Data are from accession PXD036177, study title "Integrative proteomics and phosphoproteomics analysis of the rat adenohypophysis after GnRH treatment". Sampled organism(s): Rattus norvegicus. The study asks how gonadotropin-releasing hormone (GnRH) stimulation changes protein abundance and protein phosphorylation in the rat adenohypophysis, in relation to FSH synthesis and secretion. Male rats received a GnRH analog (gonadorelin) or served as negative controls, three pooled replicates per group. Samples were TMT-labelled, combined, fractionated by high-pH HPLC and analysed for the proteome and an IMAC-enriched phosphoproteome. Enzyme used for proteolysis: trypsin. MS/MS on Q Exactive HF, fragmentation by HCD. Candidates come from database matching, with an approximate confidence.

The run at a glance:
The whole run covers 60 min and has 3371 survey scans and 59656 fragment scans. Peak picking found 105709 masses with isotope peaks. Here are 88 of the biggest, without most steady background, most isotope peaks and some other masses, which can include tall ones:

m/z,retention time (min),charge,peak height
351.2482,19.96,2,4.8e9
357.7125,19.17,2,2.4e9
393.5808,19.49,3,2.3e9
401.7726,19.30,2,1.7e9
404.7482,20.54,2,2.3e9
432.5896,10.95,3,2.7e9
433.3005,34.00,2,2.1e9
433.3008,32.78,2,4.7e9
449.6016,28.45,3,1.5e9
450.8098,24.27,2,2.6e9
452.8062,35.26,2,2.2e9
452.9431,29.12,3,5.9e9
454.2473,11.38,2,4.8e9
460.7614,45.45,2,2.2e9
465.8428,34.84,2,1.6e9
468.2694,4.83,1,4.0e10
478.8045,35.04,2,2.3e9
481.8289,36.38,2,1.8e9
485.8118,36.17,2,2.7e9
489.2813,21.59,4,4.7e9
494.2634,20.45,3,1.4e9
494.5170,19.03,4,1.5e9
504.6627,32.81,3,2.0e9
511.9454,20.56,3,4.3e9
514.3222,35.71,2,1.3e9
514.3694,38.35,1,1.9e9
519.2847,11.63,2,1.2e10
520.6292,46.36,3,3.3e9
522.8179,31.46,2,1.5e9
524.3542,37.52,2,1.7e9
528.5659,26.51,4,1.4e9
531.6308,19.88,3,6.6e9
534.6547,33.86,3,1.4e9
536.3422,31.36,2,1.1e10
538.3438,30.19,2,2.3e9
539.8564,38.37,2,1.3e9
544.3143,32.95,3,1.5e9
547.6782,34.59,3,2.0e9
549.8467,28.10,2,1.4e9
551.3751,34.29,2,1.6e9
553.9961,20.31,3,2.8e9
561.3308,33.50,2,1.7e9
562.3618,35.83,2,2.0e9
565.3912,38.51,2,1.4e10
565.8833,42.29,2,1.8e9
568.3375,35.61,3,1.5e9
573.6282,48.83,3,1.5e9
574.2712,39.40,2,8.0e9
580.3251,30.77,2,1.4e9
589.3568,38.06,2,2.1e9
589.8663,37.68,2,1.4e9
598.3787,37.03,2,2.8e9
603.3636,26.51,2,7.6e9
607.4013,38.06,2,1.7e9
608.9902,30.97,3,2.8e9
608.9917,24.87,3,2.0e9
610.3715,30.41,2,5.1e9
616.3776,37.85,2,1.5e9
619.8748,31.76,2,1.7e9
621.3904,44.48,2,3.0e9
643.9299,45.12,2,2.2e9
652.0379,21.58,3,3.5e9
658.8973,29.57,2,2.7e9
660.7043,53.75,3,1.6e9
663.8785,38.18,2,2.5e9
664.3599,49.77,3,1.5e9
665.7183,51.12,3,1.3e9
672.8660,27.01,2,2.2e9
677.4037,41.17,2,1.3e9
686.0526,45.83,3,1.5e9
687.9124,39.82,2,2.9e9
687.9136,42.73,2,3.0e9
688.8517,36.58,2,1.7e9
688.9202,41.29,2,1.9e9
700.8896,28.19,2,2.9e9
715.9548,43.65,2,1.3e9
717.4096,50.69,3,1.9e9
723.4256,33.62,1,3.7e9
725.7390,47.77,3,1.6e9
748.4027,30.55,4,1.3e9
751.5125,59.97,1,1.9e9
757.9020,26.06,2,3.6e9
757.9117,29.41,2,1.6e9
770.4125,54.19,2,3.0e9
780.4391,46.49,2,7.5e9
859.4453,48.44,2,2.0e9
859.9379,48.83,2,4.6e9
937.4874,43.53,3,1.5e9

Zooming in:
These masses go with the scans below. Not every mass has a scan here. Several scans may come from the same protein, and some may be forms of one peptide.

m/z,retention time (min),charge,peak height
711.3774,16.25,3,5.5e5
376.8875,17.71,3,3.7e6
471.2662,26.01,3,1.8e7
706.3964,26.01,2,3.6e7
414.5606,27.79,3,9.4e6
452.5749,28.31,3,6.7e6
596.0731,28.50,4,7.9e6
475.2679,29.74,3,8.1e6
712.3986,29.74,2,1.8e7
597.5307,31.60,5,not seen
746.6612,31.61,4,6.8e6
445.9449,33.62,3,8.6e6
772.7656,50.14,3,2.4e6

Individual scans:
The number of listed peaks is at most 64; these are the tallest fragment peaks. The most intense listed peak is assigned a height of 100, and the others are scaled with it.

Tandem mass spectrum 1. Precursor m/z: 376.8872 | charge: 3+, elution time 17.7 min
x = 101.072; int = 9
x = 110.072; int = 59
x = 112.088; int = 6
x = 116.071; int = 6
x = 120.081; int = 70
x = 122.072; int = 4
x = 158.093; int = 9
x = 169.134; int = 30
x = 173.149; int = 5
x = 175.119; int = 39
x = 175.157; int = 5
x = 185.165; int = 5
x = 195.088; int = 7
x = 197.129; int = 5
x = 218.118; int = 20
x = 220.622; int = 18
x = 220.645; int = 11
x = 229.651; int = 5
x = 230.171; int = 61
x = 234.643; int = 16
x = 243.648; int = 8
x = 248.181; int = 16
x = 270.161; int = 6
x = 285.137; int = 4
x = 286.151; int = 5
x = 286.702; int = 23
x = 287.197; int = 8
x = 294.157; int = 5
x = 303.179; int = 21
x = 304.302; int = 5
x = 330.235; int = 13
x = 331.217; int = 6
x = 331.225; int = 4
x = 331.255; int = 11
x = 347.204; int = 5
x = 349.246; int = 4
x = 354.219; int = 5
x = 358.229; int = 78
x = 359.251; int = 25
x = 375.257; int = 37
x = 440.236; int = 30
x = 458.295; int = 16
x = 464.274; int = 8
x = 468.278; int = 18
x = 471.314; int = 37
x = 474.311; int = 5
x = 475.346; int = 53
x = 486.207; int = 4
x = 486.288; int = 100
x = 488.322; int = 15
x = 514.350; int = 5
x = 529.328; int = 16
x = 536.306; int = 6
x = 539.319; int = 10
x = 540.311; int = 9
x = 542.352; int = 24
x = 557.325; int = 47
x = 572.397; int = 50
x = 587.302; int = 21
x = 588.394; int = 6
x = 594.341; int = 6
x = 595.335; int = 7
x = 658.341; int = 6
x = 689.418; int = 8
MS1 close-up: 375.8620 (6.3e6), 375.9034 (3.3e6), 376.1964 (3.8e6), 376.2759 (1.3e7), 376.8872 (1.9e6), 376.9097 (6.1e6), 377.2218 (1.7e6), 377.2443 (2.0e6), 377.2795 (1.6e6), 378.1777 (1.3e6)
Plausible peptides:
1. [+229.1629]-QLAFHQR [99%]
Assigned peaks:
- 175.119: y1
- 303.179: y2
- 440.236: y3
- 220.622: y3²⁺
- 587.302: y4
- 294.157: y4²⁺
- 658.341: y5
- 358.229: b1
- 471.314: b2
- 542.352: b3
- 689.418: b4
- 158.093: y1-NH3
- 286.151: y2-NH3
- 330.235: a1
- 514.350: a3
- 101.072: Q immonium
- 110.072: H immonium
- 112.088: R-NH3 immonium
- 120.081: F immonium
- 230.171: whole tag

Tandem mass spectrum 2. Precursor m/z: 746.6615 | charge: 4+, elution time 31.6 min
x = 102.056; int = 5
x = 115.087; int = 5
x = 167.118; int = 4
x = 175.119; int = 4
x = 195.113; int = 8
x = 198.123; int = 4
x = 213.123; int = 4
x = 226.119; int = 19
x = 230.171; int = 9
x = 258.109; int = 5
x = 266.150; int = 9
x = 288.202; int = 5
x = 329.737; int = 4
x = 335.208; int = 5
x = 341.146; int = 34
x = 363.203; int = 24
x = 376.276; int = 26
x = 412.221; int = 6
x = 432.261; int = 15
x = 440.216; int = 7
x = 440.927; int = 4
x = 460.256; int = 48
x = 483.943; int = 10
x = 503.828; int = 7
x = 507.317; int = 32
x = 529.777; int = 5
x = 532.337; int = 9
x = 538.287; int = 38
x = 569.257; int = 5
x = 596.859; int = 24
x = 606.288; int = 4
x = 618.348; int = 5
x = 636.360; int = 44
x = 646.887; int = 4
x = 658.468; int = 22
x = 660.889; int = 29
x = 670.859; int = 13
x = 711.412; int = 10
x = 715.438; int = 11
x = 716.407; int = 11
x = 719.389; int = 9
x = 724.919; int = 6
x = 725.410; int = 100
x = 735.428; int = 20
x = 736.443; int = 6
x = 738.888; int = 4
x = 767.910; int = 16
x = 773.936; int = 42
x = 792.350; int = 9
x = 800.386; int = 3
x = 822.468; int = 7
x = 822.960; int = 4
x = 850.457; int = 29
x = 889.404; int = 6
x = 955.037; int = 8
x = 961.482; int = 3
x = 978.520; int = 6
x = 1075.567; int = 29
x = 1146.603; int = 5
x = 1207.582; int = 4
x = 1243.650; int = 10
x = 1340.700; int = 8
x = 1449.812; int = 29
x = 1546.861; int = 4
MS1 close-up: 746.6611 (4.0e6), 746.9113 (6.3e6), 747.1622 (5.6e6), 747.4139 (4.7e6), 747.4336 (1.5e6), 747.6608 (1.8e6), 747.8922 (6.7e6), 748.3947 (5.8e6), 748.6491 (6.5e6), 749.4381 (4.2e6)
Plausible peptides:
1. [+229.1629]-AK[+229.1629]PPPGGEQEPPPPAPQDVEMK[+229.1629] [99%]
Assigned peaks:
- 376.276: y1
- 507.317: y2
- 636.360: y3
- 735.428: y4
- 850.457: y5
- 978.520: y6
- 1075.567: y7
- 538.287: y7²⁺
- 1146.603: y8
- 1243.650: y9
- 1340.700: y10
- 670.859: y10²⁺
- 719.389: y11²⁺
- 767.910: y12²⁺
- 658.468: b2
- 329.737: b2²⁺
- 503.828: b6²⁺
- 532.337: b7²⁺
- 596.859: b8²⁺
- 660.889: b9²⁺
- 1449.812: b10
- 725.410: b10²⁺
- 1546.861: b11
- 773.936: b11²⁺
- 822.468: b12²⁺
- 955.037: b15²⁺
- 618.348: y3-H2O
- 961.482: y6-NH3
- 529.777: y7-NH3²⁺
- 716.407: b10-H2O²⁺
- 167.118: int. PP-CO
- 195.113: int. PP
- 198.123: int. PQ-CO
- 226.119: int. PQ
- 258.109: int. EQ
- 266.150: int. PPA
- 341.146: int. PQD
- 363.203: int. PPPA
- 440.216: int. PQDV
- 460.256: int. PPPPA
- 569.257: int. PQDVE
- 606.288: int. PPAPQD
- 102.056: E immonium
- 230.171: whole tag

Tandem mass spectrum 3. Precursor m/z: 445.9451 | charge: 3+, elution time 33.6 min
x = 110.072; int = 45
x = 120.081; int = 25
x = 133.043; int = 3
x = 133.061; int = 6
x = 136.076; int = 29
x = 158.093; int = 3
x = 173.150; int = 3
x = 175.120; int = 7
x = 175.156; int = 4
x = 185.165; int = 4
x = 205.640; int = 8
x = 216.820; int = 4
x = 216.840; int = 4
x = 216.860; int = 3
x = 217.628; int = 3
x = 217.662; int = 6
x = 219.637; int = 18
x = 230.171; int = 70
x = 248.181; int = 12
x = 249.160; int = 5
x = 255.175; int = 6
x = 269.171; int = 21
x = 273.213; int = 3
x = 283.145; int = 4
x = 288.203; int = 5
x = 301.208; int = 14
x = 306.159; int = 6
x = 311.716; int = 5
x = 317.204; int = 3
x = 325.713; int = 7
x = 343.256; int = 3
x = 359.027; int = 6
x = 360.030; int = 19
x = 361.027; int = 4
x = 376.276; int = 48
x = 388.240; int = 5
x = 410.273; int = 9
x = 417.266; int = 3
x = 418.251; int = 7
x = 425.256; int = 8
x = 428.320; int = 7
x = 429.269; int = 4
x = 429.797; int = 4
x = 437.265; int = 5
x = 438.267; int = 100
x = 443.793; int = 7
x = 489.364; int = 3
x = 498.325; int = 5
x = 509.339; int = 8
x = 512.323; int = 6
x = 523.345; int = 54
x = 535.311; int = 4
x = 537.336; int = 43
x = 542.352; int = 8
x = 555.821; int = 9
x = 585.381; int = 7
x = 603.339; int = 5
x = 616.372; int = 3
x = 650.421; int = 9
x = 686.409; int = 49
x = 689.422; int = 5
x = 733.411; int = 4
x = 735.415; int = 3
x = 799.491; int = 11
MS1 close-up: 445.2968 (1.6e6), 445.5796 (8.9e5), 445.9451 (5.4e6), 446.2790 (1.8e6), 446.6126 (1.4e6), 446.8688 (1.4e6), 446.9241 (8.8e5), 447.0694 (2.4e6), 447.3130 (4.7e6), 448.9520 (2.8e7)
Plausible peptides:
1. [+229.1629]-AHVLYFK[+229.1629] [99%]
Assigned peaks:
- 376.276: y1
- 523.345: y2
- 686.409: y3
- 799.491: y4
- 301.208: b1
- 438.267: b2
- 219.637: b2²⁺
- 537.336: b3
- 269.171: b3²⁺
- 650.421: b4
- 325.713: b4²⁺
- 273.213: a1
- 410.273: a2
- 509.339: a3
- 110.072: H immonium
- 120.081: F immonium
- 136.076: Y immonium
- 230.171: whole tag

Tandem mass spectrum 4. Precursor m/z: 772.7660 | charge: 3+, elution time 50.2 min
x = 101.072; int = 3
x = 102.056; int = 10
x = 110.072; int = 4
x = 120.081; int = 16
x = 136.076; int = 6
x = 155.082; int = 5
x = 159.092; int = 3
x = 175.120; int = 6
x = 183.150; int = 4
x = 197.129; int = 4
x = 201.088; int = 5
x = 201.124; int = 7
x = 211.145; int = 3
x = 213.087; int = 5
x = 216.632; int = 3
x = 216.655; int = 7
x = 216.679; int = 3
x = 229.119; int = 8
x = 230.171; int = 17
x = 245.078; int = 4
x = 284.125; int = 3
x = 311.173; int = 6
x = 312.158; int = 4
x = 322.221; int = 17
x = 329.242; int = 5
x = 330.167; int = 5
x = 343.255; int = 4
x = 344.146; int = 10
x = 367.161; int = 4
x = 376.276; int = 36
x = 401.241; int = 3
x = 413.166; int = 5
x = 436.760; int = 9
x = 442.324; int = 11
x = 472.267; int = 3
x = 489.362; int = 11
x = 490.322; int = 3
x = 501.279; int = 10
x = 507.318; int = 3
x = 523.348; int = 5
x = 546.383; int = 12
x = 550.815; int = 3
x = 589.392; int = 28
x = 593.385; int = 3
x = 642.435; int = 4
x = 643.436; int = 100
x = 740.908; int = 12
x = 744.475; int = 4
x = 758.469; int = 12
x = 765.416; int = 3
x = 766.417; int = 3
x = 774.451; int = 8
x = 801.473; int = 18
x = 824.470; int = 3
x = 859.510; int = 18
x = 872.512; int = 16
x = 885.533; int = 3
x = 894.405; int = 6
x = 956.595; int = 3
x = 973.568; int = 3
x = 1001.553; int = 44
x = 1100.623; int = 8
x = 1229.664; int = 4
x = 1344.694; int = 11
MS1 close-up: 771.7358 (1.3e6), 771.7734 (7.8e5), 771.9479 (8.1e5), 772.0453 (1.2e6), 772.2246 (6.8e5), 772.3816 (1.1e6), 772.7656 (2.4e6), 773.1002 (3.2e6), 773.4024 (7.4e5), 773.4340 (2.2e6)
Plausible peptides:
1. [+229.1629]-VIFPDAEVEDITDPGLK[+229.1629] [99%]
Assigned peaks:
- 376.276: y1
- 489.362: y2
- 546.383: y3
- 643.436: y4
- 322.221: y4²⁺
- 758.469: y5
- 859.510: y6
- 329.242: b1
- 442.324: b2
- 589.392: b3
- 801.473: b5
- 872.512: b6
- 1001.553: b7
- 1100.623: b8
- 1229.664: b9
- 1344.694: b10
- 155.082: int. PG
- 201.088: int. AE
- 201.124: int. EV-CO
- 213.087: int. PD
- 229.119: int. EV
- 245.078: int. ED
- 284.125: int. PDA
- 312.158: int. DIT-H2O
- 330.167: int. DIT
- 344.146: int. VED
- 413.166: int. PDAE
- 102.056: E immonium
- 120.081: F immonium
- 230.171: whole tag

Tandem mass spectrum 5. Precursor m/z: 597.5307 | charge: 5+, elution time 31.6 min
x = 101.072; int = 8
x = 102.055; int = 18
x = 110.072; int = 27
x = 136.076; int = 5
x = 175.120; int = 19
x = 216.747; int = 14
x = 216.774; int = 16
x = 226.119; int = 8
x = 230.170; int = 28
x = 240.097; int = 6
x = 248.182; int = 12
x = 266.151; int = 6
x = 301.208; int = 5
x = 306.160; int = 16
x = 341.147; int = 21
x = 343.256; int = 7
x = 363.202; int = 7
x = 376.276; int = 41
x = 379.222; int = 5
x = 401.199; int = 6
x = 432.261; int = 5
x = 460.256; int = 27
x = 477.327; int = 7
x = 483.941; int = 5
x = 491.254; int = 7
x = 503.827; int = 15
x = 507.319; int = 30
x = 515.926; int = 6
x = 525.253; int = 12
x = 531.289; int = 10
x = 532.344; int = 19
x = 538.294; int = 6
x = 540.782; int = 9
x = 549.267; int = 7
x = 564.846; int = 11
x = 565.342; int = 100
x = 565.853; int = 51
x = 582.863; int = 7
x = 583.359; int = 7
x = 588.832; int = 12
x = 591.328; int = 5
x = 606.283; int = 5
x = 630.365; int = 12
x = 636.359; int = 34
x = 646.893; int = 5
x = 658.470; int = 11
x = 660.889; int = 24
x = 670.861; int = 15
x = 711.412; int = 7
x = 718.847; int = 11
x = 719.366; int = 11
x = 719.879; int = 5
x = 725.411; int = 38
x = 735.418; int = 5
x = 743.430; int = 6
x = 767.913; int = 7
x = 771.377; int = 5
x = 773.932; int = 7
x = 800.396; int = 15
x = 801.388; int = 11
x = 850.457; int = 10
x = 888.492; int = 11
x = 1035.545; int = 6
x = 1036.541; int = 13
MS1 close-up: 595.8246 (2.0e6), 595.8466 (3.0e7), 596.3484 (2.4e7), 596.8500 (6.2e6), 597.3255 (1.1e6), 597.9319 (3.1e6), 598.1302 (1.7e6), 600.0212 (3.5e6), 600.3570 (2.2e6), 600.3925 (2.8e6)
Same neutral mass as scan 2, at another charge and at about the same time. Shared peaks include that scan's b11²⁺, y1, y2, y3, y5, y7²⁺, y10²⁺ and y12²⁺.
Plausible peptides:
1. [+229.1629]-AK[+229.1629]PPPGGEQEPPPPAPQDVEMK[+229.1629] [99%]
Assigned peaks:
- 376.276: y1
- 507.319: y2
- 636.359: y3
- 850.457: y5
- 538.294: y7²⁺
- 670.861: y10²⁺
- 767.913: y12²⁺
- 301.208: b1
- 658.470: b2
- 503.827: b6²⁺
- 532.344: b7²⁺
- 660.889: b9²⁺
- 725.411: b10²⁺
- 773.932: b11²⁺
- 266.151: int. PPA
- 341.147: int. PQD
- 363.202: int. PPPA
- 460.256: int. PPPPA
- 101.072: Q immonium
- 102.055: E immonium
- 230.170: whole tag

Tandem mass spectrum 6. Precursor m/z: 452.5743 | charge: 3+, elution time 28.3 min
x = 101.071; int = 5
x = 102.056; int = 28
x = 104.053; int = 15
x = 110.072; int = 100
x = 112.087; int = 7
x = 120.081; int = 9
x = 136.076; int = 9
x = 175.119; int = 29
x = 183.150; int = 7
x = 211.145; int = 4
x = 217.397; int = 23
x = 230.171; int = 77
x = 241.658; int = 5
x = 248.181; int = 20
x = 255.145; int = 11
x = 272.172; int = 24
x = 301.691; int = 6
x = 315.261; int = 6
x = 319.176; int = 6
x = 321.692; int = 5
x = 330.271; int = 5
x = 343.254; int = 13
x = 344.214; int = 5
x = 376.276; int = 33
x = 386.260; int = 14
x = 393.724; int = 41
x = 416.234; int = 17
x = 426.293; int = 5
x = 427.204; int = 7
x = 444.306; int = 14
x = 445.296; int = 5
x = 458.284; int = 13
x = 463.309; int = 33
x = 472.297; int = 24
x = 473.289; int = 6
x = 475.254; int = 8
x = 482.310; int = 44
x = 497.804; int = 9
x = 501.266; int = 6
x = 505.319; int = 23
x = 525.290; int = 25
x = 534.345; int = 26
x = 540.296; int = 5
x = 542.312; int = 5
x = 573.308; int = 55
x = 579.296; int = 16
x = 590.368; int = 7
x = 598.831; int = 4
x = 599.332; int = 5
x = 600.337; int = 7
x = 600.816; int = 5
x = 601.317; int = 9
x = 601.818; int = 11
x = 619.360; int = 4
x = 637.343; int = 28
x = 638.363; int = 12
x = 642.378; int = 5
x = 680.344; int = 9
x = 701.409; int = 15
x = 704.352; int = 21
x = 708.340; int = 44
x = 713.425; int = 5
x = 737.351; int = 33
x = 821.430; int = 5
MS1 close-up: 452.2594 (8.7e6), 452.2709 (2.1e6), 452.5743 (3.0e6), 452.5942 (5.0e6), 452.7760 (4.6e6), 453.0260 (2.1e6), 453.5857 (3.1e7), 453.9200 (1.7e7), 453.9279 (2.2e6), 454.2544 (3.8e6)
Plausible peptides:
1. [+229.1629]-NMFDHPIPR [99%]
Assigned peaks:
- 175.119: y1
- 272.172: y2
- 482.310: y4
- 241.658: y4²⁺
- 344.214: b1
- 475.254: b2
- 737.351: b4
- 255.145: y2-NH3
- 104.053: M immonium
- 110.072: H immonium
- 112.087: R-NH3 immonium
- 120.081: F immonium
- 230.171: whole tag

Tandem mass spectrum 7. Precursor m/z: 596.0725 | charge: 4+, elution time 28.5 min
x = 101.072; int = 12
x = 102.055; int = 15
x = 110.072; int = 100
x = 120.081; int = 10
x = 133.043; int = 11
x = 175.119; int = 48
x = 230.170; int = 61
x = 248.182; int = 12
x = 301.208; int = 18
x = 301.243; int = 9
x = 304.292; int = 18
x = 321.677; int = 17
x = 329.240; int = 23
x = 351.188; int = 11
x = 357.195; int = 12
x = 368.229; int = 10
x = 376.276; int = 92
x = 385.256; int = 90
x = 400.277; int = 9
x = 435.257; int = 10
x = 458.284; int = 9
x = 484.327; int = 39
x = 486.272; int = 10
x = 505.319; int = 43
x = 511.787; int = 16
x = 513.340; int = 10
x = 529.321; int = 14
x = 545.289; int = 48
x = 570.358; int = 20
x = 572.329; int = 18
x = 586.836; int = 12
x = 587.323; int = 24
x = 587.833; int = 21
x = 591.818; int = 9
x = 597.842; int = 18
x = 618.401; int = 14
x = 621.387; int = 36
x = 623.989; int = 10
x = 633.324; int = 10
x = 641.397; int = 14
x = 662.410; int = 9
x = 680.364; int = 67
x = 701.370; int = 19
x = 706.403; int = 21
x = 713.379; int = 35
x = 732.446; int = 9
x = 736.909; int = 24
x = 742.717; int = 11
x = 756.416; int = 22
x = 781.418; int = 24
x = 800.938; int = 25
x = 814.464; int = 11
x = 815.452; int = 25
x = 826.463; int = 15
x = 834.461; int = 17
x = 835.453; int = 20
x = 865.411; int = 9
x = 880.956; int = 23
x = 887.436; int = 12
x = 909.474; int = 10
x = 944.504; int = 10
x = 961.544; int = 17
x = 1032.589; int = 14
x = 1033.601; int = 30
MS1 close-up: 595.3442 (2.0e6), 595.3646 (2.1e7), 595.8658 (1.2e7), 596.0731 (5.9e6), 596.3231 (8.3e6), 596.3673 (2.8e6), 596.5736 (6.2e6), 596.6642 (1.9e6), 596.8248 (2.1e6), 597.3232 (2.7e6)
Plausible peptides:
1. [+229.1629]-VENEADK[+229.1629]DLQC[+57.0215]HVPIR [99%]
Assigned peaks:
- 175.119: y1
- 385.256: y3
- 484.327: y4
- 621.387: y5
- 781.418: y6
- 909.474: y7
- 511.787: y8²⁺
- 329.240: b1
- 458.284: b2
- 572.329: b3
- 701.370: b4
- 887.436: b6
- 680.364: b8²⁺
- 736.909: b9²⁺
- 800.938: b10²⁺
- 880.956: b11²⁺
- 633.324: b12³⁺
- 368.229: y3-NH3
- 301.243: a1
- 591.818: p-NH3⁴⁺
- 101.072: Q immonium
- 102.055: E immonium
- 110.072: H immonium
- 133.043: C(cam) immonium
- 230.170: whole tag

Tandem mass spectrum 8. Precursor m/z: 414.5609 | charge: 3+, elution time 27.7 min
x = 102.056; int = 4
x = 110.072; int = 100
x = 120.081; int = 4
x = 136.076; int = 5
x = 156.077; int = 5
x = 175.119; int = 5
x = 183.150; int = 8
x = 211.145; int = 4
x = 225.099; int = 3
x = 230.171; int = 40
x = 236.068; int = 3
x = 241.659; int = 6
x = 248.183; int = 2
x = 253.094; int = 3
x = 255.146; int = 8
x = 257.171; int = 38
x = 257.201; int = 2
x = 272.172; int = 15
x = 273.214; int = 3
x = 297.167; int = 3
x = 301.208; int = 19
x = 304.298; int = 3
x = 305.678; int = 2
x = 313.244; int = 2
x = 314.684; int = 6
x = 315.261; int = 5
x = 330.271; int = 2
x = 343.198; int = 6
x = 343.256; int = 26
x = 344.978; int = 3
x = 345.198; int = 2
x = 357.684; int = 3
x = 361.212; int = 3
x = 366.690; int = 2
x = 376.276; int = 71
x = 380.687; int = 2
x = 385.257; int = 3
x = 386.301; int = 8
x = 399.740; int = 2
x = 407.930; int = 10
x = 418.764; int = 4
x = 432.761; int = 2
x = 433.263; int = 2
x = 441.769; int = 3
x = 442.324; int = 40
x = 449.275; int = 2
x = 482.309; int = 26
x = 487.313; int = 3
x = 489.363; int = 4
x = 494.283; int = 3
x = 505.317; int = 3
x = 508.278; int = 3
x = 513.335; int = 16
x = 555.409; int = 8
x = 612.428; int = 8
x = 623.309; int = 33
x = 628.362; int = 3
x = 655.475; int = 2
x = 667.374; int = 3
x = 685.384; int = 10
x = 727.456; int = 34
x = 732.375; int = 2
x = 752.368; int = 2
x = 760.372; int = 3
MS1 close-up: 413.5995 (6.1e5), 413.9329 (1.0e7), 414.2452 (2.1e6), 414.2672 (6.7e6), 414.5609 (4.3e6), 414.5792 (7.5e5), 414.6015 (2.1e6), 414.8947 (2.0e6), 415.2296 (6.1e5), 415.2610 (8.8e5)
Relative to scan 6, the neutral mass is about 114.04 Da lighter. Shared peaks include that scan's y1, y2, y4 and y4²⁺. Shifted by that mass: scan 6's b2 to 361.212 (b1 here), b4 to 623.309 (b3 here).
Plausible peptides:
1. [+229.1629]-MFDHPIPR [99%]
Assigned peaks:
- 175.119: y1
- 272.172: y2
- 385.257: y3
- 482.309: y4
- 241.659: y4²⁺
- 361.212: b1
- 508.278: b2
- 623.309: b3
- 760.372: b4
- 380.687: b4²⁺
- 255.146: y2-NH3
- 732.375: a4
- 110.072: H immonium
- 120.081: F immonium
- 230.171: whole tag

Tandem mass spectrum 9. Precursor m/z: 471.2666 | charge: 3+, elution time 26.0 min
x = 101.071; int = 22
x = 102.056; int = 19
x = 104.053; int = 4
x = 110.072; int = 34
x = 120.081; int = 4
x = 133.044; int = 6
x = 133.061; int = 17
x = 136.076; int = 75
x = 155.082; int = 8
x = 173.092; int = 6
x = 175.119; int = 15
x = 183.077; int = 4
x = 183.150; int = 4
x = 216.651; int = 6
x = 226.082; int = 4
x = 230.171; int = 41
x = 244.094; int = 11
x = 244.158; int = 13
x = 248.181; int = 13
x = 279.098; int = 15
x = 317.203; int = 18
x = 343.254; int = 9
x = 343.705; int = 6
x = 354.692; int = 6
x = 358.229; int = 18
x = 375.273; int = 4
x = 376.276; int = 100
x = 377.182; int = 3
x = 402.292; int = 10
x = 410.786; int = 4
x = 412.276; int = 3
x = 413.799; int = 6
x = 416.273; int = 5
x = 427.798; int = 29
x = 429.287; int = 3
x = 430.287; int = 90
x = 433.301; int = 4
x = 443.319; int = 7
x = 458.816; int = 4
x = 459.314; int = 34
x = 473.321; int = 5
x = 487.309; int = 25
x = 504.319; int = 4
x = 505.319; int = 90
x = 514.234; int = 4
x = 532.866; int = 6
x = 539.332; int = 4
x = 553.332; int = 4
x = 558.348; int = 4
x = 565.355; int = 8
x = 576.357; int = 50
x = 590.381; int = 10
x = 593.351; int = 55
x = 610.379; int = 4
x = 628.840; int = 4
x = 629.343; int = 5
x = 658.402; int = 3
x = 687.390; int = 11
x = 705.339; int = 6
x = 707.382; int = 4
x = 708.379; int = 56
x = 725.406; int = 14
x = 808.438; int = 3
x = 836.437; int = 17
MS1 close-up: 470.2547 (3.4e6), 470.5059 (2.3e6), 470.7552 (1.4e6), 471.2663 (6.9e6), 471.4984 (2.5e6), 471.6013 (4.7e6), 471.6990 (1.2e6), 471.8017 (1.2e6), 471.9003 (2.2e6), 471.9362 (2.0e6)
Plausible peptides:
1. [+229.1629]-SLYDQAEK[+229.1629] [99%]
Assigned peaks:
- 376.276: y1
- 505.319: y2
- 576.357: y3
- 317.203: b1
- 430.287: b2
- 593.351: b3
- 708.379: b4
- 836.437: b5
- 487.309: y2-H2O
- 244.158: y2-H2O²⁺
- 558.348: y3-H2O
- 687.390: y4-NH3
- 343.705: y4-H2O²⁺
- 412.276: b2-H2O
- 402.292: a2
- 565.355: a3
- 808.438: a5
- 244.094: int. DQ
- 279.098: int. YD
- 101.071: Q immonium
- 102.056: E immonium
- 136.076: Y immonium
- 230.171: whole tag

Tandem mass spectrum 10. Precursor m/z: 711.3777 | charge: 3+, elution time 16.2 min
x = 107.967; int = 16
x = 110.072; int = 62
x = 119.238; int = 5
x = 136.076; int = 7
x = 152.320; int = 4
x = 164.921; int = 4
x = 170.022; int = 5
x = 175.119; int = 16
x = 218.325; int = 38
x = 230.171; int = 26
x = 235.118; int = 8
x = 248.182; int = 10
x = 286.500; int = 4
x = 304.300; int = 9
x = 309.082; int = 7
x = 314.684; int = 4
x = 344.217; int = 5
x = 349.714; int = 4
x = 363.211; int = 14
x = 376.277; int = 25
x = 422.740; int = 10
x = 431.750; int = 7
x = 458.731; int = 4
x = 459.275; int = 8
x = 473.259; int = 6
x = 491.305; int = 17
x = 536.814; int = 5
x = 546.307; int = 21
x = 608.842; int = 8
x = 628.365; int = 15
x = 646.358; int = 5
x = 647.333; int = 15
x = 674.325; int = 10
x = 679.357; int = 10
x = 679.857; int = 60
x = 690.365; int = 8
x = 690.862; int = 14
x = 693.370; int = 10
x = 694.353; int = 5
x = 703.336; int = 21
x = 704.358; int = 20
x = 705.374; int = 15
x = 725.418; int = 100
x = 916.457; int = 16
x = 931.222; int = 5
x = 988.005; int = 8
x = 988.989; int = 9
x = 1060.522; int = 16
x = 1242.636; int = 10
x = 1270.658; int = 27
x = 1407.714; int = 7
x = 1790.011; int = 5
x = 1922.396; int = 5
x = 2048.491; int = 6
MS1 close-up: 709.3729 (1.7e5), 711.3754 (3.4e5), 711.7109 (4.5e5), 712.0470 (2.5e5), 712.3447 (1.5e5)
Plausible peptides:
1. [+229.1629]-SAASPSGESGPLHPHDK[+229.1629] [99%]
Assigned peaks:
- 376.277: y1
- 491.305: y2
- 628.365: y3
- 314.684: y3²⁺
- 725.418: y4
- 363.211: y4²⁺
- 536.814: y7²⁺
- 608.842: y9²⁺
- 459.275: b3
- 546.307: b4
- 916.457: b8
- 1060.522: b10
- 1270.658: b12
- 1407.714: b13
- 704.358: b13²⁺
- 422.740: y5-H2O²⁺
- 705.374: p-H2O³⁺
- 235.118: int. HP
- 110.072: H immonium
- 230.171: whole tag

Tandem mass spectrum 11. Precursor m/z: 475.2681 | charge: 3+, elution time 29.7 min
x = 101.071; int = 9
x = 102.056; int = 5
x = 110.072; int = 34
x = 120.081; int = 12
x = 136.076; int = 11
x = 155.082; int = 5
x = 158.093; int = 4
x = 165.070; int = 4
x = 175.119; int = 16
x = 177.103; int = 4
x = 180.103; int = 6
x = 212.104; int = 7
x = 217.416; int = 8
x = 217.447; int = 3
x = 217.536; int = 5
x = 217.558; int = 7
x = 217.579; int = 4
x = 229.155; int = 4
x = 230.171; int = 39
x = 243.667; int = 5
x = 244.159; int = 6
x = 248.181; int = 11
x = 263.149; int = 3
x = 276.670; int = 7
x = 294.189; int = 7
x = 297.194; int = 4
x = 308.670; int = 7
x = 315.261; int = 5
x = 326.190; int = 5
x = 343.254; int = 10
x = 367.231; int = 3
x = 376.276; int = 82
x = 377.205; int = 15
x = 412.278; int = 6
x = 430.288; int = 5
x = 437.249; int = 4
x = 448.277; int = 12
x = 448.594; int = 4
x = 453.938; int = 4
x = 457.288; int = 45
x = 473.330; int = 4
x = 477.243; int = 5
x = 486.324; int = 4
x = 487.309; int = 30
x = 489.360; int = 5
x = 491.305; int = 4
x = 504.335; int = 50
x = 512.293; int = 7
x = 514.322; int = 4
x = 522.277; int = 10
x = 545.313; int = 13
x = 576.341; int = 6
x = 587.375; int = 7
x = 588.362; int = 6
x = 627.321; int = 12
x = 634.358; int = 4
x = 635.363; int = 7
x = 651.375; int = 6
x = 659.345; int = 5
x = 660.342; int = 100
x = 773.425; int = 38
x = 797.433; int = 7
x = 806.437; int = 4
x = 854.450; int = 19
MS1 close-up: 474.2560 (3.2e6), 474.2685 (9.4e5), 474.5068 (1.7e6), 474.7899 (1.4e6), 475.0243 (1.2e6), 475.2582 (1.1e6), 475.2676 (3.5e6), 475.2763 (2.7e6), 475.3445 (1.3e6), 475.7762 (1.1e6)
Plausible peptides:
1. [+229.1629]-ISDDLM[+15.9949]QK[+229.1629] [99%]
Assigned peaks:
- 376.276: y1
- 504.335: y2
- 651.375: y3
- 326.190: y3²⁺
- 343.254: b1
- 430.288: b2
- 545.313: b3
- 660.342: b4
- 773.425: b5
- 486.324: y2-H2O
- 487.309: y2-NH3
- 244.159: y2-NH3²⁺
- 587.375: y3-CH4SO
- 294.189: y3-CH4SO²⁺
- 412.278: b2-H2O
- 315.261: a1
- 453.938: p-CH4SO³⁺
- 101.071: Q immonium
- 230.171: whole tag

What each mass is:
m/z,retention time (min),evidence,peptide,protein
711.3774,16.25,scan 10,[+229.1629]-SAASPSGESGPLHPHDK[+229.1629],Ctdp1
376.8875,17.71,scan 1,[+229.1629]-QLAFHQR,Psmd3
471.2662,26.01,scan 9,[+229.1629]-SLYDQAEK[+229.1629],Psmd3
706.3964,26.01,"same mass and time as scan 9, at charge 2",[+229.1629]-SLYDQAEK[+229.1629],Psmd3
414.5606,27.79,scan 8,[+229.1629]-MFDHPIPR,Ufd1
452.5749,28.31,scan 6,[+229.1629]-NMFDHPIPR,Ufd1
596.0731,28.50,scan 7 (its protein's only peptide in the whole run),[+229.1629]-VENEADK[+229.1629]DLQC[+57.0215]HVPIR,Brd7 (rests on one peptide)
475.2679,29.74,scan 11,[+229.1629]-ISDDLM[+15.9949]QK[+229.1629],Psmd3
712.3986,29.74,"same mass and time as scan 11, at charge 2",[+229.1629]-ISDDLM[+15.9949]QK[+229.1629],Psmd3
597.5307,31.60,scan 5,[+229.1629]-AK[+229.1629]PPPGGEQEPPPPAPQDVEMK[+229.1629],Psmd3
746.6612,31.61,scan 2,[+229.1629]-AK[+229.1629]PPPGGEQEPPPPAPQDVEMK[+229.1629],Psmd3
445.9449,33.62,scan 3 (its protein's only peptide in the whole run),[+229.1629]-AHVLYFK[+229.1629],Ttc7b (rests on one peptide)
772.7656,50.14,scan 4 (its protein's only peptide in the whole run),[+229.1629]-VIFPDAEVEDITDPGLK[+229.1629],Cdk5rap1 (rests on one peptide)

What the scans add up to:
- Scans 1, 2, 5, 9 and 11: 4 peptides of 26S proteasome non-ATPase regulatory subunit 3 (Psmd3, A6HIT6). These scans cover residues 15-36, 183-190, 258-265 and 469-475 of its 530 residues.
- Scans 6 and 8: 2 peptides of Ubiquitin recognition factor in ER-associated degradation protein 1 (Ufd1, Q9ES53). These scans cover residues 5-13 of its 307 residues.